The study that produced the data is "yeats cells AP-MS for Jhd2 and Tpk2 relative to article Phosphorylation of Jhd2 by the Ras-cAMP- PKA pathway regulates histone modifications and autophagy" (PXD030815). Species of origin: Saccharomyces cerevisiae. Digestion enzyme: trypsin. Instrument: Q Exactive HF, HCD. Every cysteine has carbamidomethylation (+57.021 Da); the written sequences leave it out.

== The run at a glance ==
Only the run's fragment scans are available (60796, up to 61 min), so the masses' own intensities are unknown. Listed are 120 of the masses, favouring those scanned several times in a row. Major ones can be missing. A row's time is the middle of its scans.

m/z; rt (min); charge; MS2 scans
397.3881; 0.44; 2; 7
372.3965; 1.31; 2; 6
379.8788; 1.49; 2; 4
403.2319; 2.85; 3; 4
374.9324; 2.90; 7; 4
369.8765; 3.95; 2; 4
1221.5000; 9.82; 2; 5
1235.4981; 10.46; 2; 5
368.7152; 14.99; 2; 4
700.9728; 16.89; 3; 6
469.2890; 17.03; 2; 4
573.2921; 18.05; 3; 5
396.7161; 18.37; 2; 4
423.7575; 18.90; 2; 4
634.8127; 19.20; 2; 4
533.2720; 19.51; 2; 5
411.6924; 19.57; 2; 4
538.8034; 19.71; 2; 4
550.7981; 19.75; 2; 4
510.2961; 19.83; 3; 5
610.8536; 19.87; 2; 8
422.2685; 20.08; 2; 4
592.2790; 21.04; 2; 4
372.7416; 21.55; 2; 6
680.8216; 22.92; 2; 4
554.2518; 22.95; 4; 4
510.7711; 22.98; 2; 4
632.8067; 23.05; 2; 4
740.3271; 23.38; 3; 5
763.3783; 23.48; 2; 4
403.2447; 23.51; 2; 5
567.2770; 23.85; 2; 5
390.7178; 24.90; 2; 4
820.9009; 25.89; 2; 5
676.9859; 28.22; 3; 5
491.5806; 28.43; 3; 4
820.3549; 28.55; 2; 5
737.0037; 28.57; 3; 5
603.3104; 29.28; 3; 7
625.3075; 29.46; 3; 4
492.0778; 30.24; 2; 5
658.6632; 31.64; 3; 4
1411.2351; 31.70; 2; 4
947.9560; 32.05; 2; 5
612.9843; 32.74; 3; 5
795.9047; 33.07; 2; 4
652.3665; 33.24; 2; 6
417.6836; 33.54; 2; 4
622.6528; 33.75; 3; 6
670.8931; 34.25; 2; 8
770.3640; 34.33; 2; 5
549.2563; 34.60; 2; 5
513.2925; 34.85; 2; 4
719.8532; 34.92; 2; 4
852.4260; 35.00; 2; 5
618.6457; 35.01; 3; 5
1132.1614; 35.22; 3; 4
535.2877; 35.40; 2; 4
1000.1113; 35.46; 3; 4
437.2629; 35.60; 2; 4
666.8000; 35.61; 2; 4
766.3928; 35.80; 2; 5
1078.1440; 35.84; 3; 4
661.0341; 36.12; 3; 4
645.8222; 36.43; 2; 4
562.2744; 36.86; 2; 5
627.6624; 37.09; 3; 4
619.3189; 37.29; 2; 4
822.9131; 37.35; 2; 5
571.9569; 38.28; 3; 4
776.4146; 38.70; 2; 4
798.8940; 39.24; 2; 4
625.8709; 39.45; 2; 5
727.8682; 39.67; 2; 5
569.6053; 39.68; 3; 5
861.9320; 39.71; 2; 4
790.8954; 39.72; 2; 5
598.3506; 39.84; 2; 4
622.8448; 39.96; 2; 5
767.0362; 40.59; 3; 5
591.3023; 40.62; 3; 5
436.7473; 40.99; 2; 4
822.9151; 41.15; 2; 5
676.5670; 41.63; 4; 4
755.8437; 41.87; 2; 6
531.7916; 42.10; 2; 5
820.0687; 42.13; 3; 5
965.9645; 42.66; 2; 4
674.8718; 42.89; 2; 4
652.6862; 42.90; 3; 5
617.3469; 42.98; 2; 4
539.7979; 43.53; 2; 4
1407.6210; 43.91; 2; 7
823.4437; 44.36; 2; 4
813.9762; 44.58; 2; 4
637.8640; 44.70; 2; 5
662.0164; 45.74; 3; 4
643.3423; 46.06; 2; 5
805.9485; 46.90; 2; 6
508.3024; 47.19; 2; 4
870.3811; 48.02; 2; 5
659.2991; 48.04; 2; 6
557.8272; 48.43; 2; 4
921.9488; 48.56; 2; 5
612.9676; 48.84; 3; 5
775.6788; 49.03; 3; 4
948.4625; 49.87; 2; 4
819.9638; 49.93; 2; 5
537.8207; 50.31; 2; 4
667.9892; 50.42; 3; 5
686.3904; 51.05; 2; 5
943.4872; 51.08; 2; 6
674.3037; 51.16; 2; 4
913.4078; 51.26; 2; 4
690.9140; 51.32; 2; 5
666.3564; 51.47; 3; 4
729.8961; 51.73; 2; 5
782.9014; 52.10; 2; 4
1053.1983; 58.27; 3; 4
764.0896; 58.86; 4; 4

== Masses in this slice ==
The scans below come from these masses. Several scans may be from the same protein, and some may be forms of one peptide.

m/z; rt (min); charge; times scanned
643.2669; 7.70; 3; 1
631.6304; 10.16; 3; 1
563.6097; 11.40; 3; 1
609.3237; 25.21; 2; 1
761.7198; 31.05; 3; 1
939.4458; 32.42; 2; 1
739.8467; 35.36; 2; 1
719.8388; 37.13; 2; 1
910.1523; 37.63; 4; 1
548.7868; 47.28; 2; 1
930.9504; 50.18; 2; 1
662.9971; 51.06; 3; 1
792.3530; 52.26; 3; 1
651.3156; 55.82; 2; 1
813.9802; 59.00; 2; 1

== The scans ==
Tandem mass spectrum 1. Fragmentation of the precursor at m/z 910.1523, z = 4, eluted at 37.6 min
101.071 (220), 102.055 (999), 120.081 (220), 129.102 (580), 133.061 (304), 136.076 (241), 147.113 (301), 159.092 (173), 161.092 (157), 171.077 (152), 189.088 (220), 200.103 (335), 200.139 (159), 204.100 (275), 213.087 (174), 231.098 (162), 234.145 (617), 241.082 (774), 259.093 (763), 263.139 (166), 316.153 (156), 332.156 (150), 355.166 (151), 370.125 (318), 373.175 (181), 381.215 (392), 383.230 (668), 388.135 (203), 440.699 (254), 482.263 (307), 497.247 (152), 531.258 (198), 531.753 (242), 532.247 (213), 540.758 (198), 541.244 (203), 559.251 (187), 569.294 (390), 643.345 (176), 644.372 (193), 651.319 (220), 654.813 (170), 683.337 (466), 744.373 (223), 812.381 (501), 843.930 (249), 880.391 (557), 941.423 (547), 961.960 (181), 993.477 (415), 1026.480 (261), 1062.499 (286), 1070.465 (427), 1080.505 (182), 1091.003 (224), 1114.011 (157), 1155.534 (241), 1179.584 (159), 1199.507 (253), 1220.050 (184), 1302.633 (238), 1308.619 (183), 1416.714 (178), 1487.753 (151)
Best candidate: NLQHGTNDISVEVEKEEEEEEEEEENSTFSK
Conf.: firm
Source protein: Uncharacterized protein YFR016C (YFR016C, P43597)
Ions assigned: 101.071 [Imm-Q], 102.055 [Imm-E], 120.081 [Imm-F], 129.102 [y1-H2O], 147.113 [y1], 161.092 [int(ST-CO)], 171.077 [int(ST-H2O)], 189.088 [int(ST)], 200.139 [a2], 231.098 [int(EE-CO)], 234.145 [y2], 241.082 [int(EE-H2O)], 259.093 [int(EE)], 316.153 [int(DIS)], 370.125 [int(EEE-H2O)], 381.215 [y3], 388.135 [int(EEE)], 440.699 [b8^2], 482.263 [y4], 497.247 [b9^2], 531.753 [b10-H2O^2], 532.247 [b10-NH3^2], 540.758 [b10^2], 569.294 [y5], 651.319 [b6], 654.813 [b12^2], 683.337 [y6], 812.381 [y7], 880.391 [b8], 941.423 [y8], 961.960 [b17^2], 993.477 [b9], 1026.480 [b18^2], 1062.499 [b10-H2O], 1070.465 [y9], 1080.505 [b10], 1091.003 [b19^2], 1155.534 [b20^2], 1179.584 [b11], 1199.507 [y10], 1220.050 [b21^2], 1308.619 [b12]

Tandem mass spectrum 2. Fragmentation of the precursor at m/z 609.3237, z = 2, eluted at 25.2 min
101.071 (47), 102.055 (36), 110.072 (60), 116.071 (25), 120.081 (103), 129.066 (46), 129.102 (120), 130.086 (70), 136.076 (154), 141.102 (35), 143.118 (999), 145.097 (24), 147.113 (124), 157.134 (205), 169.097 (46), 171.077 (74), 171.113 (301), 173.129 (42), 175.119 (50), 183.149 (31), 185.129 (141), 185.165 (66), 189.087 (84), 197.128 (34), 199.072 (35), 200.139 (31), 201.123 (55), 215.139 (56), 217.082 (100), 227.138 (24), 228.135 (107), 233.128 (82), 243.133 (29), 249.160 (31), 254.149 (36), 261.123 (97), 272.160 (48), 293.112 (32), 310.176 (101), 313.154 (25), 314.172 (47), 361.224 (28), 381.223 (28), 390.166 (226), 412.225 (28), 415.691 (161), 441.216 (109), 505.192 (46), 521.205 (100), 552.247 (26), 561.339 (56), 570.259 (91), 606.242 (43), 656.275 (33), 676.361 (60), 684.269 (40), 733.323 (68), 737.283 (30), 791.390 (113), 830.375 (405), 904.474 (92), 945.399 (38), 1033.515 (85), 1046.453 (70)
Best candidate: ALELDDTVVSR
Conf.: firm
Source protein: Proteasome component ECM29 (ECM29, P38737)
Ions assigned: 102.055 [Imm-E], 157.134 [a2], 175.119 [y1], 185.129 [b2], 314.172 [b3], 361.224 [y3], 561.339 [y5], 676.361 [y6], 791.390 [y7], 904.474 [y8], 1033.515 [y9]

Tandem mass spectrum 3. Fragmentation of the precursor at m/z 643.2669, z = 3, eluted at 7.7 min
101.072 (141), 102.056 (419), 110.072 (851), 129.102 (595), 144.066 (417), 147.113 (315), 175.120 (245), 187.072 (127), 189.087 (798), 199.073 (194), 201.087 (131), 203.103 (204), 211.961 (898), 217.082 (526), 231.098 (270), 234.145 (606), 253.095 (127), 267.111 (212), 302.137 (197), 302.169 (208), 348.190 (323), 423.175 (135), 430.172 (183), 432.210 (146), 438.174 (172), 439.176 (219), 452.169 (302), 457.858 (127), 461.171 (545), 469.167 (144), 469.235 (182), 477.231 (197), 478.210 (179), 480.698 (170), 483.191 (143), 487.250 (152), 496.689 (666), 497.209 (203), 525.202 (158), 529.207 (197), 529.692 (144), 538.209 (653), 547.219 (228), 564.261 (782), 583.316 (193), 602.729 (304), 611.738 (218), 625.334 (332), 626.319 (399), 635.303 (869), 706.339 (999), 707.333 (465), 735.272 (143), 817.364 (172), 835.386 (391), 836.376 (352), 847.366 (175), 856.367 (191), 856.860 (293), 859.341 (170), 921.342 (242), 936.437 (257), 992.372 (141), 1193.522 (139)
Best candidate: DTN(+0.98)HEHGEATEAASENSK
Conf.: good
Source protein: Uncharacterized protein YFR016C (YFR016C, P43597)
Ions assigned: 102.056 [Imm-E], 110.072 [Imm-H], 129.102 [y1-H2O], 147.113 [y1], 187.072 [int(GE)], 189.087 [a2], 199.073 [b2-H2O], 201.087 [int(EA)], 203.103 [int(TE-CO)], 217.082 [b2], 231.098 [int(TE)], 234.145 [y2], 253.095 [int(N(+0.98)H)], 267.111 [int(HE)], 302.137 [int(EAT)], 348.190 [y3], 452.169 [b8-H2O^2], 461.171 [b8^2], 469.167 [b4], 477.231 [y4], 496.689 [b9^2], 538.209 [b10-H2O^2], 547.219 [b10^2], 564.261 [y5], 602.729 [b11-H2O^2], 611.738 [b11^2], 635.303 [y6], 706.339 [y7], 735.272 [b6], 817.364 [y8-H2O], 835.386 [y8], 847.366 [y16-H2O^2], 856.367 [y16^2], 921.342 [b8], 936.437 [y9], 992.372 [b9], 1193.522 [y12]

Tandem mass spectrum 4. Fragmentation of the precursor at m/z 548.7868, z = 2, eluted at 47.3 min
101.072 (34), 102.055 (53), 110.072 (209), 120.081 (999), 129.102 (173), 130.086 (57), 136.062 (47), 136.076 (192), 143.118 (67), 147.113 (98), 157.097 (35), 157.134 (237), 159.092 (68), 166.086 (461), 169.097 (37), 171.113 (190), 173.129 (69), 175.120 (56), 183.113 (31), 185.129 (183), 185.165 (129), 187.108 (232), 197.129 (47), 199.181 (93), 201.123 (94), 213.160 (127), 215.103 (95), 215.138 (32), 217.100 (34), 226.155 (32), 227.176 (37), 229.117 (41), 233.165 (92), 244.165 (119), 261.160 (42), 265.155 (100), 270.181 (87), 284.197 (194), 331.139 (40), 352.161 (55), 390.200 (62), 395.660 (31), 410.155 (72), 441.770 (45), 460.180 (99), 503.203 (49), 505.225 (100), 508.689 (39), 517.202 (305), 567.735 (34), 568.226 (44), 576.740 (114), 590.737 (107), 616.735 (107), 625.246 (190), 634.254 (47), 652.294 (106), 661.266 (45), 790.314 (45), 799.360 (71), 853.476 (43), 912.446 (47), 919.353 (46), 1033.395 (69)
Best candidate: ALLFFN(+0.98)NEK
Conf.: good
Source protein: 26S proteasome regulatory subunit RPN12 (RPN12, P32496)
Ions assigned: 102.055 [Imm-E], 120.081 [Imm-F], 129.102 [y1-H2O], 130.086 [y1-NH3], 147.113 [y1], 157.134 [a2], 185.129 [b2], 390.200 [y3], 505.225 [y4], 652.294 [y5], 799.360 [y6], 912.446 [y7]

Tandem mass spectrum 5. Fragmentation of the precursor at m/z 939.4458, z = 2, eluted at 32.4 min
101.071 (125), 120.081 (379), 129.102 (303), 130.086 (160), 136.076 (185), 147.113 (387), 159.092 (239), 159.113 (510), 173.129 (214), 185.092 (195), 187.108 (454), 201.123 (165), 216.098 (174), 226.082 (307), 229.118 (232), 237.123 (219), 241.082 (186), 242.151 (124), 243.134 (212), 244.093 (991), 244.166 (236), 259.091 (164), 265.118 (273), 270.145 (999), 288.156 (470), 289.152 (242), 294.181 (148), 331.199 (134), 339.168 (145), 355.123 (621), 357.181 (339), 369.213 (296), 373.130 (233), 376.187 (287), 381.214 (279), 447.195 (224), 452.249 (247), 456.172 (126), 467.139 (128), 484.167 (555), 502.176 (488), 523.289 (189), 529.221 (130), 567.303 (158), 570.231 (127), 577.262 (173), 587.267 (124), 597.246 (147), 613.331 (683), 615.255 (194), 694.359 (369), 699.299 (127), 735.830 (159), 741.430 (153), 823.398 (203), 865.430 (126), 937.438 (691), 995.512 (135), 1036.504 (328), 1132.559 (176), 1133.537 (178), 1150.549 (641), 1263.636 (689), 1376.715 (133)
Best candidate: EENEILNVNEGNAASFK
Conf.: firm
Source protein: Uncharacterized protein YFR016C (YFR016C, P43597)
Ions assigned: 120.081 [Imm-F], 129.102 [y1-H2O], 130.086 [y1-NH3], 147.113 [y1], 216.098 [int(EN-CO)], 226.082 [int(EN-H2O)], 241.082 [b2-H2O], 243.134 [int(EI)], 244.093 [int(EN)], 259.091 [b2], 294.181 [y2], 355.123 [b3-H2O], 373.130 [b3], 381.214 [y3], 452.249 [y4], 484.167 [b4-H2O], 502.176 [b4], 523.289 [y5], 587.267 [a5], 597.246 [b5-H2O], 615.255 [b5], 694.359 [y7], 823.398 [y8], 937.438 [y9], 1036.504 [y10], 1133.537 [y11-NH3], 1150.549 [y11], 1263.636 [y12], 1376.715 [y13]

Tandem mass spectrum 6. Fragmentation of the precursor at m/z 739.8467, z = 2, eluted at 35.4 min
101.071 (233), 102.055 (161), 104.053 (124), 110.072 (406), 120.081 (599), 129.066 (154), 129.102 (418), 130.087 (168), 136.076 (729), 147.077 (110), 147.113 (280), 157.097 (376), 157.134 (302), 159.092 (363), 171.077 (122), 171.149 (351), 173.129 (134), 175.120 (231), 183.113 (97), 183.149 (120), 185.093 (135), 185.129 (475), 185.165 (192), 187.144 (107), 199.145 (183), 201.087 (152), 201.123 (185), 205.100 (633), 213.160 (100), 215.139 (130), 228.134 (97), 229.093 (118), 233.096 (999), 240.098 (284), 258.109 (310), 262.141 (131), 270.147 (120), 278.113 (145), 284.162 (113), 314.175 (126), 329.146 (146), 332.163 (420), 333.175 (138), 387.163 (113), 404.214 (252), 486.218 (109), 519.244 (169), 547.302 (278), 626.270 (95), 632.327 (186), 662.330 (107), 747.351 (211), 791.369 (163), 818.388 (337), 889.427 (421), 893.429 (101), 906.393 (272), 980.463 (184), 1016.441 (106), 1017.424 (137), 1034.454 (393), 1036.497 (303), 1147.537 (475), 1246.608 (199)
Best candidate: TMVIQDEDWSVR
Conf.: good
Source protein: Proteasome component ECM29 (ECM29, P38737)
Ions assigned: 101.071 [Imm-Q], 102.055 [Imm-E], 104.053 [Imm-M], 159.092 [Imm-W], 175.120 [y1], 205.100 [a2], 233.096 [b2], 332.163 [b3], 486.218 [int(IQDE)], 547.302 [y4], 662.330 [y5], 791.369 [y6], 906.393 [y7], 1016.441 [y8-H2O], 1017.424 [y8-NH3], 1034.454 [y8], 1147.537 [y9], 1246.608 [y10]

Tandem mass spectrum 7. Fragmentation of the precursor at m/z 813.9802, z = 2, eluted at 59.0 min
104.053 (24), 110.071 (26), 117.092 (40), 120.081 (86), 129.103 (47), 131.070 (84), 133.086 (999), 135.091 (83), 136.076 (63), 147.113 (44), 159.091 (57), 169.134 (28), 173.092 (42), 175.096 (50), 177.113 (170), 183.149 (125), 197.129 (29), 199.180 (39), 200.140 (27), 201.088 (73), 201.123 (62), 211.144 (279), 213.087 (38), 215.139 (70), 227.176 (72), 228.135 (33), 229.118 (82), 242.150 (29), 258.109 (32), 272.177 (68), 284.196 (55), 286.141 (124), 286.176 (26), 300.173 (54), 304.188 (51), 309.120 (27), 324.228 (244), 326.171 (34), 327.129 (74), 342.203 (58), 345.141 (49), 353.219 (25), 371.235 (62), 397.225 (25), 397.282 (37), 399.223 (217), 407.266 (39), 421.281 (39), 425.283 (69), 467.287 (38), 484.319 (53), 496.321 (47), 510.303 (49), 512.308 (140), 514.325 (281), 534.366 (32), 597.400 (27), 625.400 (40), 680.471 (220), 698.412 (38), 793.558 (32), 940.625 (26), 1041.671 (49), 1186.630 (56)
Best candidate: ETNLQTFLPPLLLK
Conf.: fair
Source protein: Proteasome component ECM29 (ECM29, P38737), if the peptide is right
Ions assigned: 120.081 [Imm-F], 129.103 [y1-H2O], 147.113 [y1], 213.087 [b2-H2O], 327.129 [b3-H2O], 345.141 [b3], 397.282 [y7^2], 680.471 [y6], 793.558 [y7], 940.625 [y8], 1041.671 [y9]

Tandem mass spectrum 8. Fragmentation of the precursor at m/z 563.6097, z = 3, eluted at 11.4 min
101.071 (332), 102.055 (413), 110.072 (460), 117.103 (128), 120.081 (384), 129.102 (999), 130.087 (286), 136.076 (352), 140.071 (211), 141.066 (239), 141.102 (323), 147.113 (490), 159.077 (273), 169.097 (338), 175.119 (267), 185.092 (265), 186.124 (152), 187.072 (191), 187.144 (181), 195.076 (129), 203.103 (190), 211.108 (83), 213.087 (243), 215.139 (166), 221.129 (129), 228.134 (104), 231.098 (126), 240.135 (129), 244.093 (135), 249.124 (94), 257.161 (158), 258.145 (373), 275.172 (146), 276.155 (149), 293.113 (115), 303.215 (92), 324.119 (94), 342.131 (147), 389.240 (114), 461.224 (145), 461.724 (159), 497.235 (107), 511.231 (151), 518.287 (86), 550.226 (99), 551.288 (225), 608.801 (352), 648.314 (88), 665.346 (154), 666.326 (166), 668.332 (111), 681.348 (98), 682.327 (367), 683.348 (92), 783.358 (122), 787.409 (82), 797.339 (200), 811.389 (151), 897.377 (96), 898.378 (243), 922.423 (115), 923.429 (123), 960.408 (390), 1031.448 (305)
Best candidate: ETEIGKEDHVFEQK
Conf.: firm
Source protein: Uncharacterized protein YFR016C (YFR016C, P43597)
Ions assigned: 101.071 [Imm-Q], 102.055 [a1], 110.072 [Imm-H], 120.081 [Imm-F], 129.102 [y1-H2O], 130.087 [y1-NH3], 147.113 [y1], 203.103 [a2], 213.087 [b2-H2O], 231.098 [b2], 257.161 [y2-H2O], 258.145 [y2-NH3], 275.172 [y2], 342.131 [b3-H2O], 511.231 [b9-H2O^2], 551.288 [y4], 608.801 [y10^2], 665.346 [y11^2], 787.409 [y6]

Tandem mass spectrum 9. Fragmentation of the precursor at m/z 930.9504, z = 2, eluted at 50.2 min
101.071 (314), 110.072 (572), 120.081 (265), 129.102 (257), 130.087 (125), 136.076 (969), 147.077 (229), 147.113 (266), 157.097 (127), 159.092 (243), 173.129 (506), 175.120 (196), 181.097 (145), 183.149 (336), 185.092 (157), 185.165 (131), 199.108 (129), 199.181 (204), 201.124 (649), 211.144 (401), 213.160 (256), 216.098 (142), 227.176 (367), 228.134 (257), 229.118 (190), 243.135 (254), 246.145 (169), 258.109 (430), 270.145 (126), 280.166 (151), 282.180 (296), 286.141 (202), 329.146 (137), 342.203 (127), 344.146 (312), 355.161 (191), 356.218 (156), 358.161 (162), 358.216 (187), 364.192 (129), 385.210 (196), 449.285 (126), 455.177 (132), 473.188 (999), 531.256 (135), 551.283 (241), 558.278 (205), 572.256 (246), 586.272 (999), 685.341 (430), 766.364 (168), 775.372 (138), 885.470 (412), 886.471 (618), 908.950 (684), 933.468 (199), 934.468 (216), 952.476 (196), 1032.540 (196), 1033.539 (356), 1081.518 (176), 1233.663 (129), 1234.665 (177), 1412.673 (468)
Best candidate: SLYSTDLENSSLFQEK
Conf.: fair
Source protein: Proteasome component ECM29 (ECM29, P38737), if the peptide is right
Ions assigned: 101.071 [Imm-Q], 120.081 [Imm-F], 129.102 [y1-H2O], 130.087 [y1-NH3], 136.076 [Imm-Y], 147.113 [y1], 173.129 [a2], 201.124 [b2], 358.161 [int(DLE)], 364.192 [b3], 551.283 [y4], 934.468 [y8-H2O], 952.476 [y8], 1081.518 [y9]

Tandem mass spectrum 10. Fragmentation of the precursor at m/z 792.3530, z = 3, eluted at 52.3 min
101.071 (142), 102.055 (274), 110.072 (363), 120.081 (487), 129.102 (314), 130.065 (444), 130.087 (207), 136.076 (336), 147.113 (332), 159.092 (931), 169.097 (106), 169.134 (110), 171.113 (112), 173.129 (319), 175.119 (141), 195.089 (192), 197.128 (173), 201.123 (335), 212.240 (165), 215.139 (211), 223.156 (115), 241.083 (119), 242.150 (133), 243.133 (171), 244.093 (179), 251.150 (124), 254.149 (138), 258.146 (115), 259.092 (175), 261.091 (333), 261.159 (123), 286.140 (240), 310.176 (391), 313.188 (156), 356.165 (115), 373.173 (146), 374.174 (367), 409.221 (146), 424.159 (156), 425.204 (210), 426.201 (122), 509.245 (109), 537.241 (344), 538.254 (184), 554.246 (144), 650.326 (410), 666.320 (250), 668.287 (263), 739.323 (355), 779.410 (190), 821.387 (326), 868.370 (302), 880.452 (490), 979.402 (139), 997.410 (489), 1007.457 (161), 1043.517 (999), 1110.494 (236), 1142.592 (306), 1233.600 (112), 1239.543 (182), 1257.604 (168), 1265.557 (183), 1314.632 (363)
Best candidate: GHNDLIGNWEEIEEANEDYK
Conf.: firm
Source protein: Uncharacterized protein YFR016C (YFR016C, P43597)
Ions assigned: 102.055 [Imm-E], 110.072 [Imm-H], 129.102 [y1-H2O], 130.087 [y1-NH3], 136.076 [Imm-Y], 147.113 [y1], 159.092 [Imm-W], 171.113 [int(IG)], 195.089 [b2], 215.139 [int(EI-CO)], 241.083 [int(EE-H2O)], 243.133 [int(EI)], 244.093 [int(NE)], 259.092 [int(EE)], 310.176 [y2], 424.159 [b4], 425.204 [y3], 509.245 [a5], 537.241 [b5], 554.246 [y4], 650.326 [b6], 668.287 [y5], 739.323 [y6], 821.387 [b8], 868.370 [y7], 979.402 [y8-H2O], 997.410 [y8], 1007.457 [b9], 1110.494 [y9], 1239.543 [y10], 1265.557 [b11]

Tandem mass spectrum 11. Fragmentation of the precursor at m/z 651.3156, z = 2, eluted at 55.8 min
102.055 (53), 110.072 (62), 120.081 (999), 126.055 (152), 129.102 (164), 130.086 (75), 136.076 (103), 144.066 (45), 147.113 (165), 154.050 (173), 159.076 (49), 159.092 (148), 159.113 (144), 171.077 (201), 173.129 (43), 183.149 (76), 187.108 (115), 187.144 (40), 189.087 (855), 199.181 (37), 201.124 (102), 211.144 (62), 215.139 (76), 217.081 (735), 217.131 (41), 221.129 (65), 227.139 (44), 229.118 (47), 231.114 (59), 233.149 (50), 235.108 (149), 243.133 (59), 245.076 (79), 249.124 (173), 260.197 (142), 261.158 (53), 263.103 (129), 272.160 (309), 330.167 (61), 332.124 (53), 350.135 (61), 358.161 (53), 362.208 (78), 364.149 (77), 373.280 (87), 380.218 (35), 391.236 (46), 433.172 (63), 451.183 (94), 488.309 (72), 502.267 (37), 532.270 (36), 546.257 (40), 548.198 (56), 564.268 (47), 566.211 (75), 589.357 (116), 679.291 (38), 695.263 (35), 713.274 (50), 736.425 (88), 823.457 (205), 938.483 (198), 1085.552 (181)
Best candidate: SEFDSFTDILK
Conf.: firm
Source protein: 26S proteasome regulatory subunit RPN12 (RPN12, P32496)
Ions assigned: 102.055 [Imm-E], 120.081 [Imm-F], 129.102 [y1-H2O], 130.086 [y1-NH3], 147.113 [y1], 189.087 [a2], 201.124 [int(DI-CO)], 217.081 [b2], 221.129 [int(FT-CO)], 229.118 [int(DI)], 231.114 [int(FT-H2O)], 235.108 [int(SF)], 249.124 [int(FT)], 260.197 [y2], 263.103 [int(FD)], 330.167 [int(TDI)], 332.124 [int(FDS-H2O)], 350.135 [int(FDS)], 364.149 [b3], 373.280 [y3], 451.183 [int(DSFT)], 488.309 [y4], 548.198 [b5-H2O], 566.211 [b5], 589.357 [y5], 695.263 [b6-H2O], 713.274 [b6], 736.425 [y6], 823.457 [y7], 938.483 [y8], 1085.552 [y9]

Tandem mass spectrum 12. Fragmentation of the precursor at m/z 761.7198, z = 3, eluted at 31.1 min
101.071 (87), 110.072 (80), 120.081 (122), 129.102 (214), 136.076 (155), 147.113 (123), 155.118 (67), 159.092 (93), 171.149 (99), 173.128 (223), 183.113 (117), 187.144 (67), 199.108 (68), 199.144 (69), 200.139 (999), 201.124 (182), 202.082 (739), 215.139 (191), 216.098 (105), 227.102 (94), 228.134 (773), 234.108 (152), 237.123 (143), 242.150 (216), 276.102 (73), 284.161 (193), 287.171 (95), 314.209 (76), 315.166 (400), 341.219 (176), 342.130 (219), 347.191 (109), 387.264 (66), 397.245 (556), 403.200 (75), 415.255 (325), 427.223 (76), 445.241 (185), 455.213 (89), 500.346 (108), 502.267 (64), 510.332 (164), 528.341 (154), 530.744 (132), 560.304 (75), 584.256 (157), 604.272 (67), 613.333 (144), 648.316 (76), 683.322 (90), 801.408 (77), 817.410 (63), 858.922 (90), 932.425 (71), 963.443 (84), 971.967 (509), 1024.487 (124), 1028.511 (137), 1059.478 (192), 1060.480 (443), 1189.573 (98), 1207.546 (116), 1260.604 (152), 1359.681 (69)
Best candidate: NIIPEDLEVAKEDQEGEQVK
Conf.: firm
Source protein: Uncharacterized protein YFR016C (YFR016C, P43597)
Ions assigned: 101.071 [Imm-Q], 129.102 [y1-H2O], 147.113 [y1], 200.139 [a2], 228.134 [b2], 341.219 [b3], 342.130 [int(PED)], 455.213 [int(IPED)], 560.304 [y5], 584.256 [int(PEDLE)], 648.316 [y17^3], 683.322 [int(PEDLEV)], 801.408 [y14^2], 817.410 [y7], 858.922 [y15^2], 932.425 [y8], 963.443 [y17-NH3^2], 971.967 [y17^2], 1028.511 [y18^2], 1189.573 [y10], 1260.604 [y11], 1359.681 [y12]

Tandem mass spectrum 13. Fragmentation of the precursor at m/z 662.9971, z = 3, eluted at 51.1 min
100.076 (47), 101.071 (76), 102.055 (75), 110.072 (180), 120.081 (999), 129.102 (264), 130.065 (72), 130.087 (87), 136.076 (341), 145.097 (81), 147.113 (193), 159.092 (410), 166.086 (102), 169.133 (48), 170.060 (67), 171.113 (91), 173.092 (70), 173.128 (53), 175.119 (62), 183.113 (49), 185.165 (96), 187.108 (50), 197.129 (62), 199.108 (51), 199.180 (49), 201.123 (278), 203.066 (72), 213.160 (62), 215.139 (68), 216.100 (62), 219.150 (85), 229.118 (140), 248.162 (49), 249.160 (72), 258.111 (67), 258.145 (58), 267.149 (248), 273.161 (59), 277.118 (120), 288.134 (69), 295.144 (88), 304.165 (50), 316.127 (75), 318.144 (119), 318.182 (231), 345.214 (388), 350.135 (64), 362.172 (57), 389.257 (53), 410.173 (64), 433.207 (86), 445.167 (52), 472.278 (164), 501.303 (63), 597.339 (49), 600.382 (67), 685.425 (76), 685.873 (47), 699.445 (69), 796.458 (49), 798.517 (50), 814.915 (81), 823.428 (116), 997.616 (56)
Best candidate: ATWEEWEEQVVKPVEK
Conf.: firm
Source protein: tRNA-dihydrouridine(16/17) synthase [NAD(P)(+)] (DUS1, P53759)
Ions assigned: 101.071 [Imm-Q], 102.055 [Imm-E], 129.102 [y1-H2O], 130.087 [y1-NH3], 145.097 [a2], 147.113 [y1], 159.092 [Imm-W], 173.092 [b2], 258.145 [y2-H2O], 472.278 [y4], 600.382 [y5], 685.873 [y11^2], 699.445 [y6], 798.517 [y7], 814.915 [y13^2]

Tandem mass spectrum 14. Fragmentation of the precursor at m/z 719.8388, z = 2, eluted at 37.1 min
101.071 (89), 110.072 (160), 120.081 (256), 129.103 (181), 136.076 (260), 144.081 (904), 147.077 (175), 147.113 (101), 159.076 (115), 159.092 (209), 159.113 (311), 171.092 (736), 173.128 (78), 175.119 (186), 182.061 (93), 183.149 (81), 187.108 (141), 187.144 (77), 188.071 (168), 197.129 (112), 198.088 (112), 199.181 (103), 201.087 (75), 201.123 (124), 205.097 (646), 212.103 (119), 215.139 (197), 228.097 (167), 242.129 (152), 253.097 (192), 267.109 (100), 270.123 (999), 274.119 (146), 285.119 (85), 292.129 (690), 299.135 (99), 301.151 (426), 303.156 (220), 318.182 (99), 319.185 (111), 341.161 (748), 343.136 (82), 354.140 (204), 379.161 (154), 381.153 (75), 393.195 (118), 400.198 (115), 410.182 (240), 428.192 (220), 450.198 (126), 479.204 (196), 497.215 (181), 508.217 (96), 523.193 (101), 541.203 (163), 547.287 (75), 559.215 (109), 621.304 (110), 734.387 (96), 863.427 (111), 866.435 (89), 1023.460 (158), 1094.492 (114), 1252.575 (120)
Best candidate: SVGTACEIIDSMR
Conf.: good
Source protein: Deoxyhypusine synthase (DYS1, P38791)
Ions assigned: 159.113 [a2], 175.119 [y1], 187.108 [b2], 393.195 [y3], 508.217 [y4], 621.304 [y5], 734.387 [y6], 863.427 [y7], 1023.460 [y8], 1094.492 [y9], 1252.575 [y11]

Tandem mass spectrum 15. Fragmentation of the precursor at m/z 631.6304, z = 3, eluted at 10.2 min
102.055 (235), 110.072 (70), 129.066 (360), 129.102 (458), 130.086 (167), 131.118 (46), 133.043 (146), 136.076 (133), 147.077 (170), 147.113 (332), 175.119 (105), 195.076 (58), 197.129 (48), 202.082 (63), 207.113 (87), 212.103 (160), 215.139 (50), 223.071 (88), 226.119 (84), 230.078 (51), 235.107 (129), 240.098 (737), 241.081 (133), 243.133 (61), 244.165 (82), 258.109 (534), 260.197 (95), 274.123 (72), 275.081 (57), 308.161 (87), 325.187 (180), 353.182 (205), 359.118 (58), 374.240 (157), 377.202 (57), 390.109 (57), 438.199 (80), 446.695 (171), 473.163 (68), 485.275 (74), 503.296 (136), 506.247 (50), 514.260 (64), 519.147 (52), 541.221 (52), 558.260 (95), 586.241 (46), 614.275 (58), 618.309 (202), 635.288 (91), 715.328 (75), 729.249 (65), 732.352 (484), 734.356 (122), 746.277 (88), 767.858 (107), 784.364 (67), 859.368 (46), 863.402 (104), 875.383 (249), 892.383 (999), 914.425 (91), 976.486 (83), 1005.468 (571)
Best candidate: DNKGEDKELEVEETEK with an M+1 precursor
Conf.: good
Source protein: Uncharacterized protein YFR016C (YFR016C, P43597)
Ions assigned: 102.055 [Imm-E], 129.102 [y1-H2O], 130.086 [y1-NH3], 147.113 [y1], 202.082 [a2], 230.078 [b2], 377.202 [y3], 506.247 [y4], 635.288 [y5], 734.356 [y6], 767.858 [y13^2], 863.402 [y7], 976.486 [y8]

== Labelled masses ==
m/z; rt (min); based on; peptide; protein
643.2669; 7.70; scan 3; DTN(+0.98)HEHGEATEAASENSK; YFR016C
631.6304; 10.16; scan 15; DNKGEDKELEVEETEK with an M+1 precursor; YFR016C
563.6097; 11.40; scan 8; ETEIGKEDHVFEQK; YFR016C
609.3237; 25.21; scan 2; ALELDDTVVSR; ECM29
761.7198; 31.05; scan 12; NIIPEDLEVAKEDQEGEQVK; YFR016C
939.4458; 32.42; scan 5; EENEILNVNEGNAASFK; YFR016C
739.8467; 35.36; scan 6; TMVIQDEDWSVR; ECM29
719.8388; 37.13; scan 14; SVGTACEIIDSMR; DYS1
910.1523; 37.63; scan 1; NLQHGTNDISVEVEKEEEEEEEEEENSTFSK; YFR016C
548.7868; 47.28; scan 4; ALLFFN(+0.98)NEK; RPN12
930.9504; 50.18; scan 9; SLYSTDLENSSLFQEK (uncertain); ECM29, if the peptide is right
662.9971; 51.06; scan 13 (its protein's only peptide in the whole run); ATWEEWEEQVVKPVEK; DUS1 (rests on one peptide)
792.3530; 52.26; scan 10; GHNDLIGNWEEIEEANEDYK; YFR016C
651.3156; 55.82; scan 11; SEFDSFTDILK; RPN12
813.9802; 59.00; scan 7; ETNLQTFLPPLLLK (uncertain); ECM29, if the peptide is right

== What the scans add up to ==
- Scans 1, 3, 5, 8, 10, 12 and 15: 7 peptides of Uncharacterized protein YFR016C (YFR016C, P43597). These scans cover residues 298-314, 382-395, 453-483, 589-608, 775-792, 994-1009 and 1205-1224 of its 1233 residues.
- Scans 2 and 6: 2 peptides of Proteasome component ECM29 (ECM29, P38737). These scans cover residues 636-647 and 651-661 of its 1868 residues. Scans 7 and 9 may belong here too.
- Scans 4 and 11: 2 peptides of 26S proteasome regulatory subunit RPN12 (RPN12, P32496). These scans cover residues 172-182 and 207-215 of its 274 residues.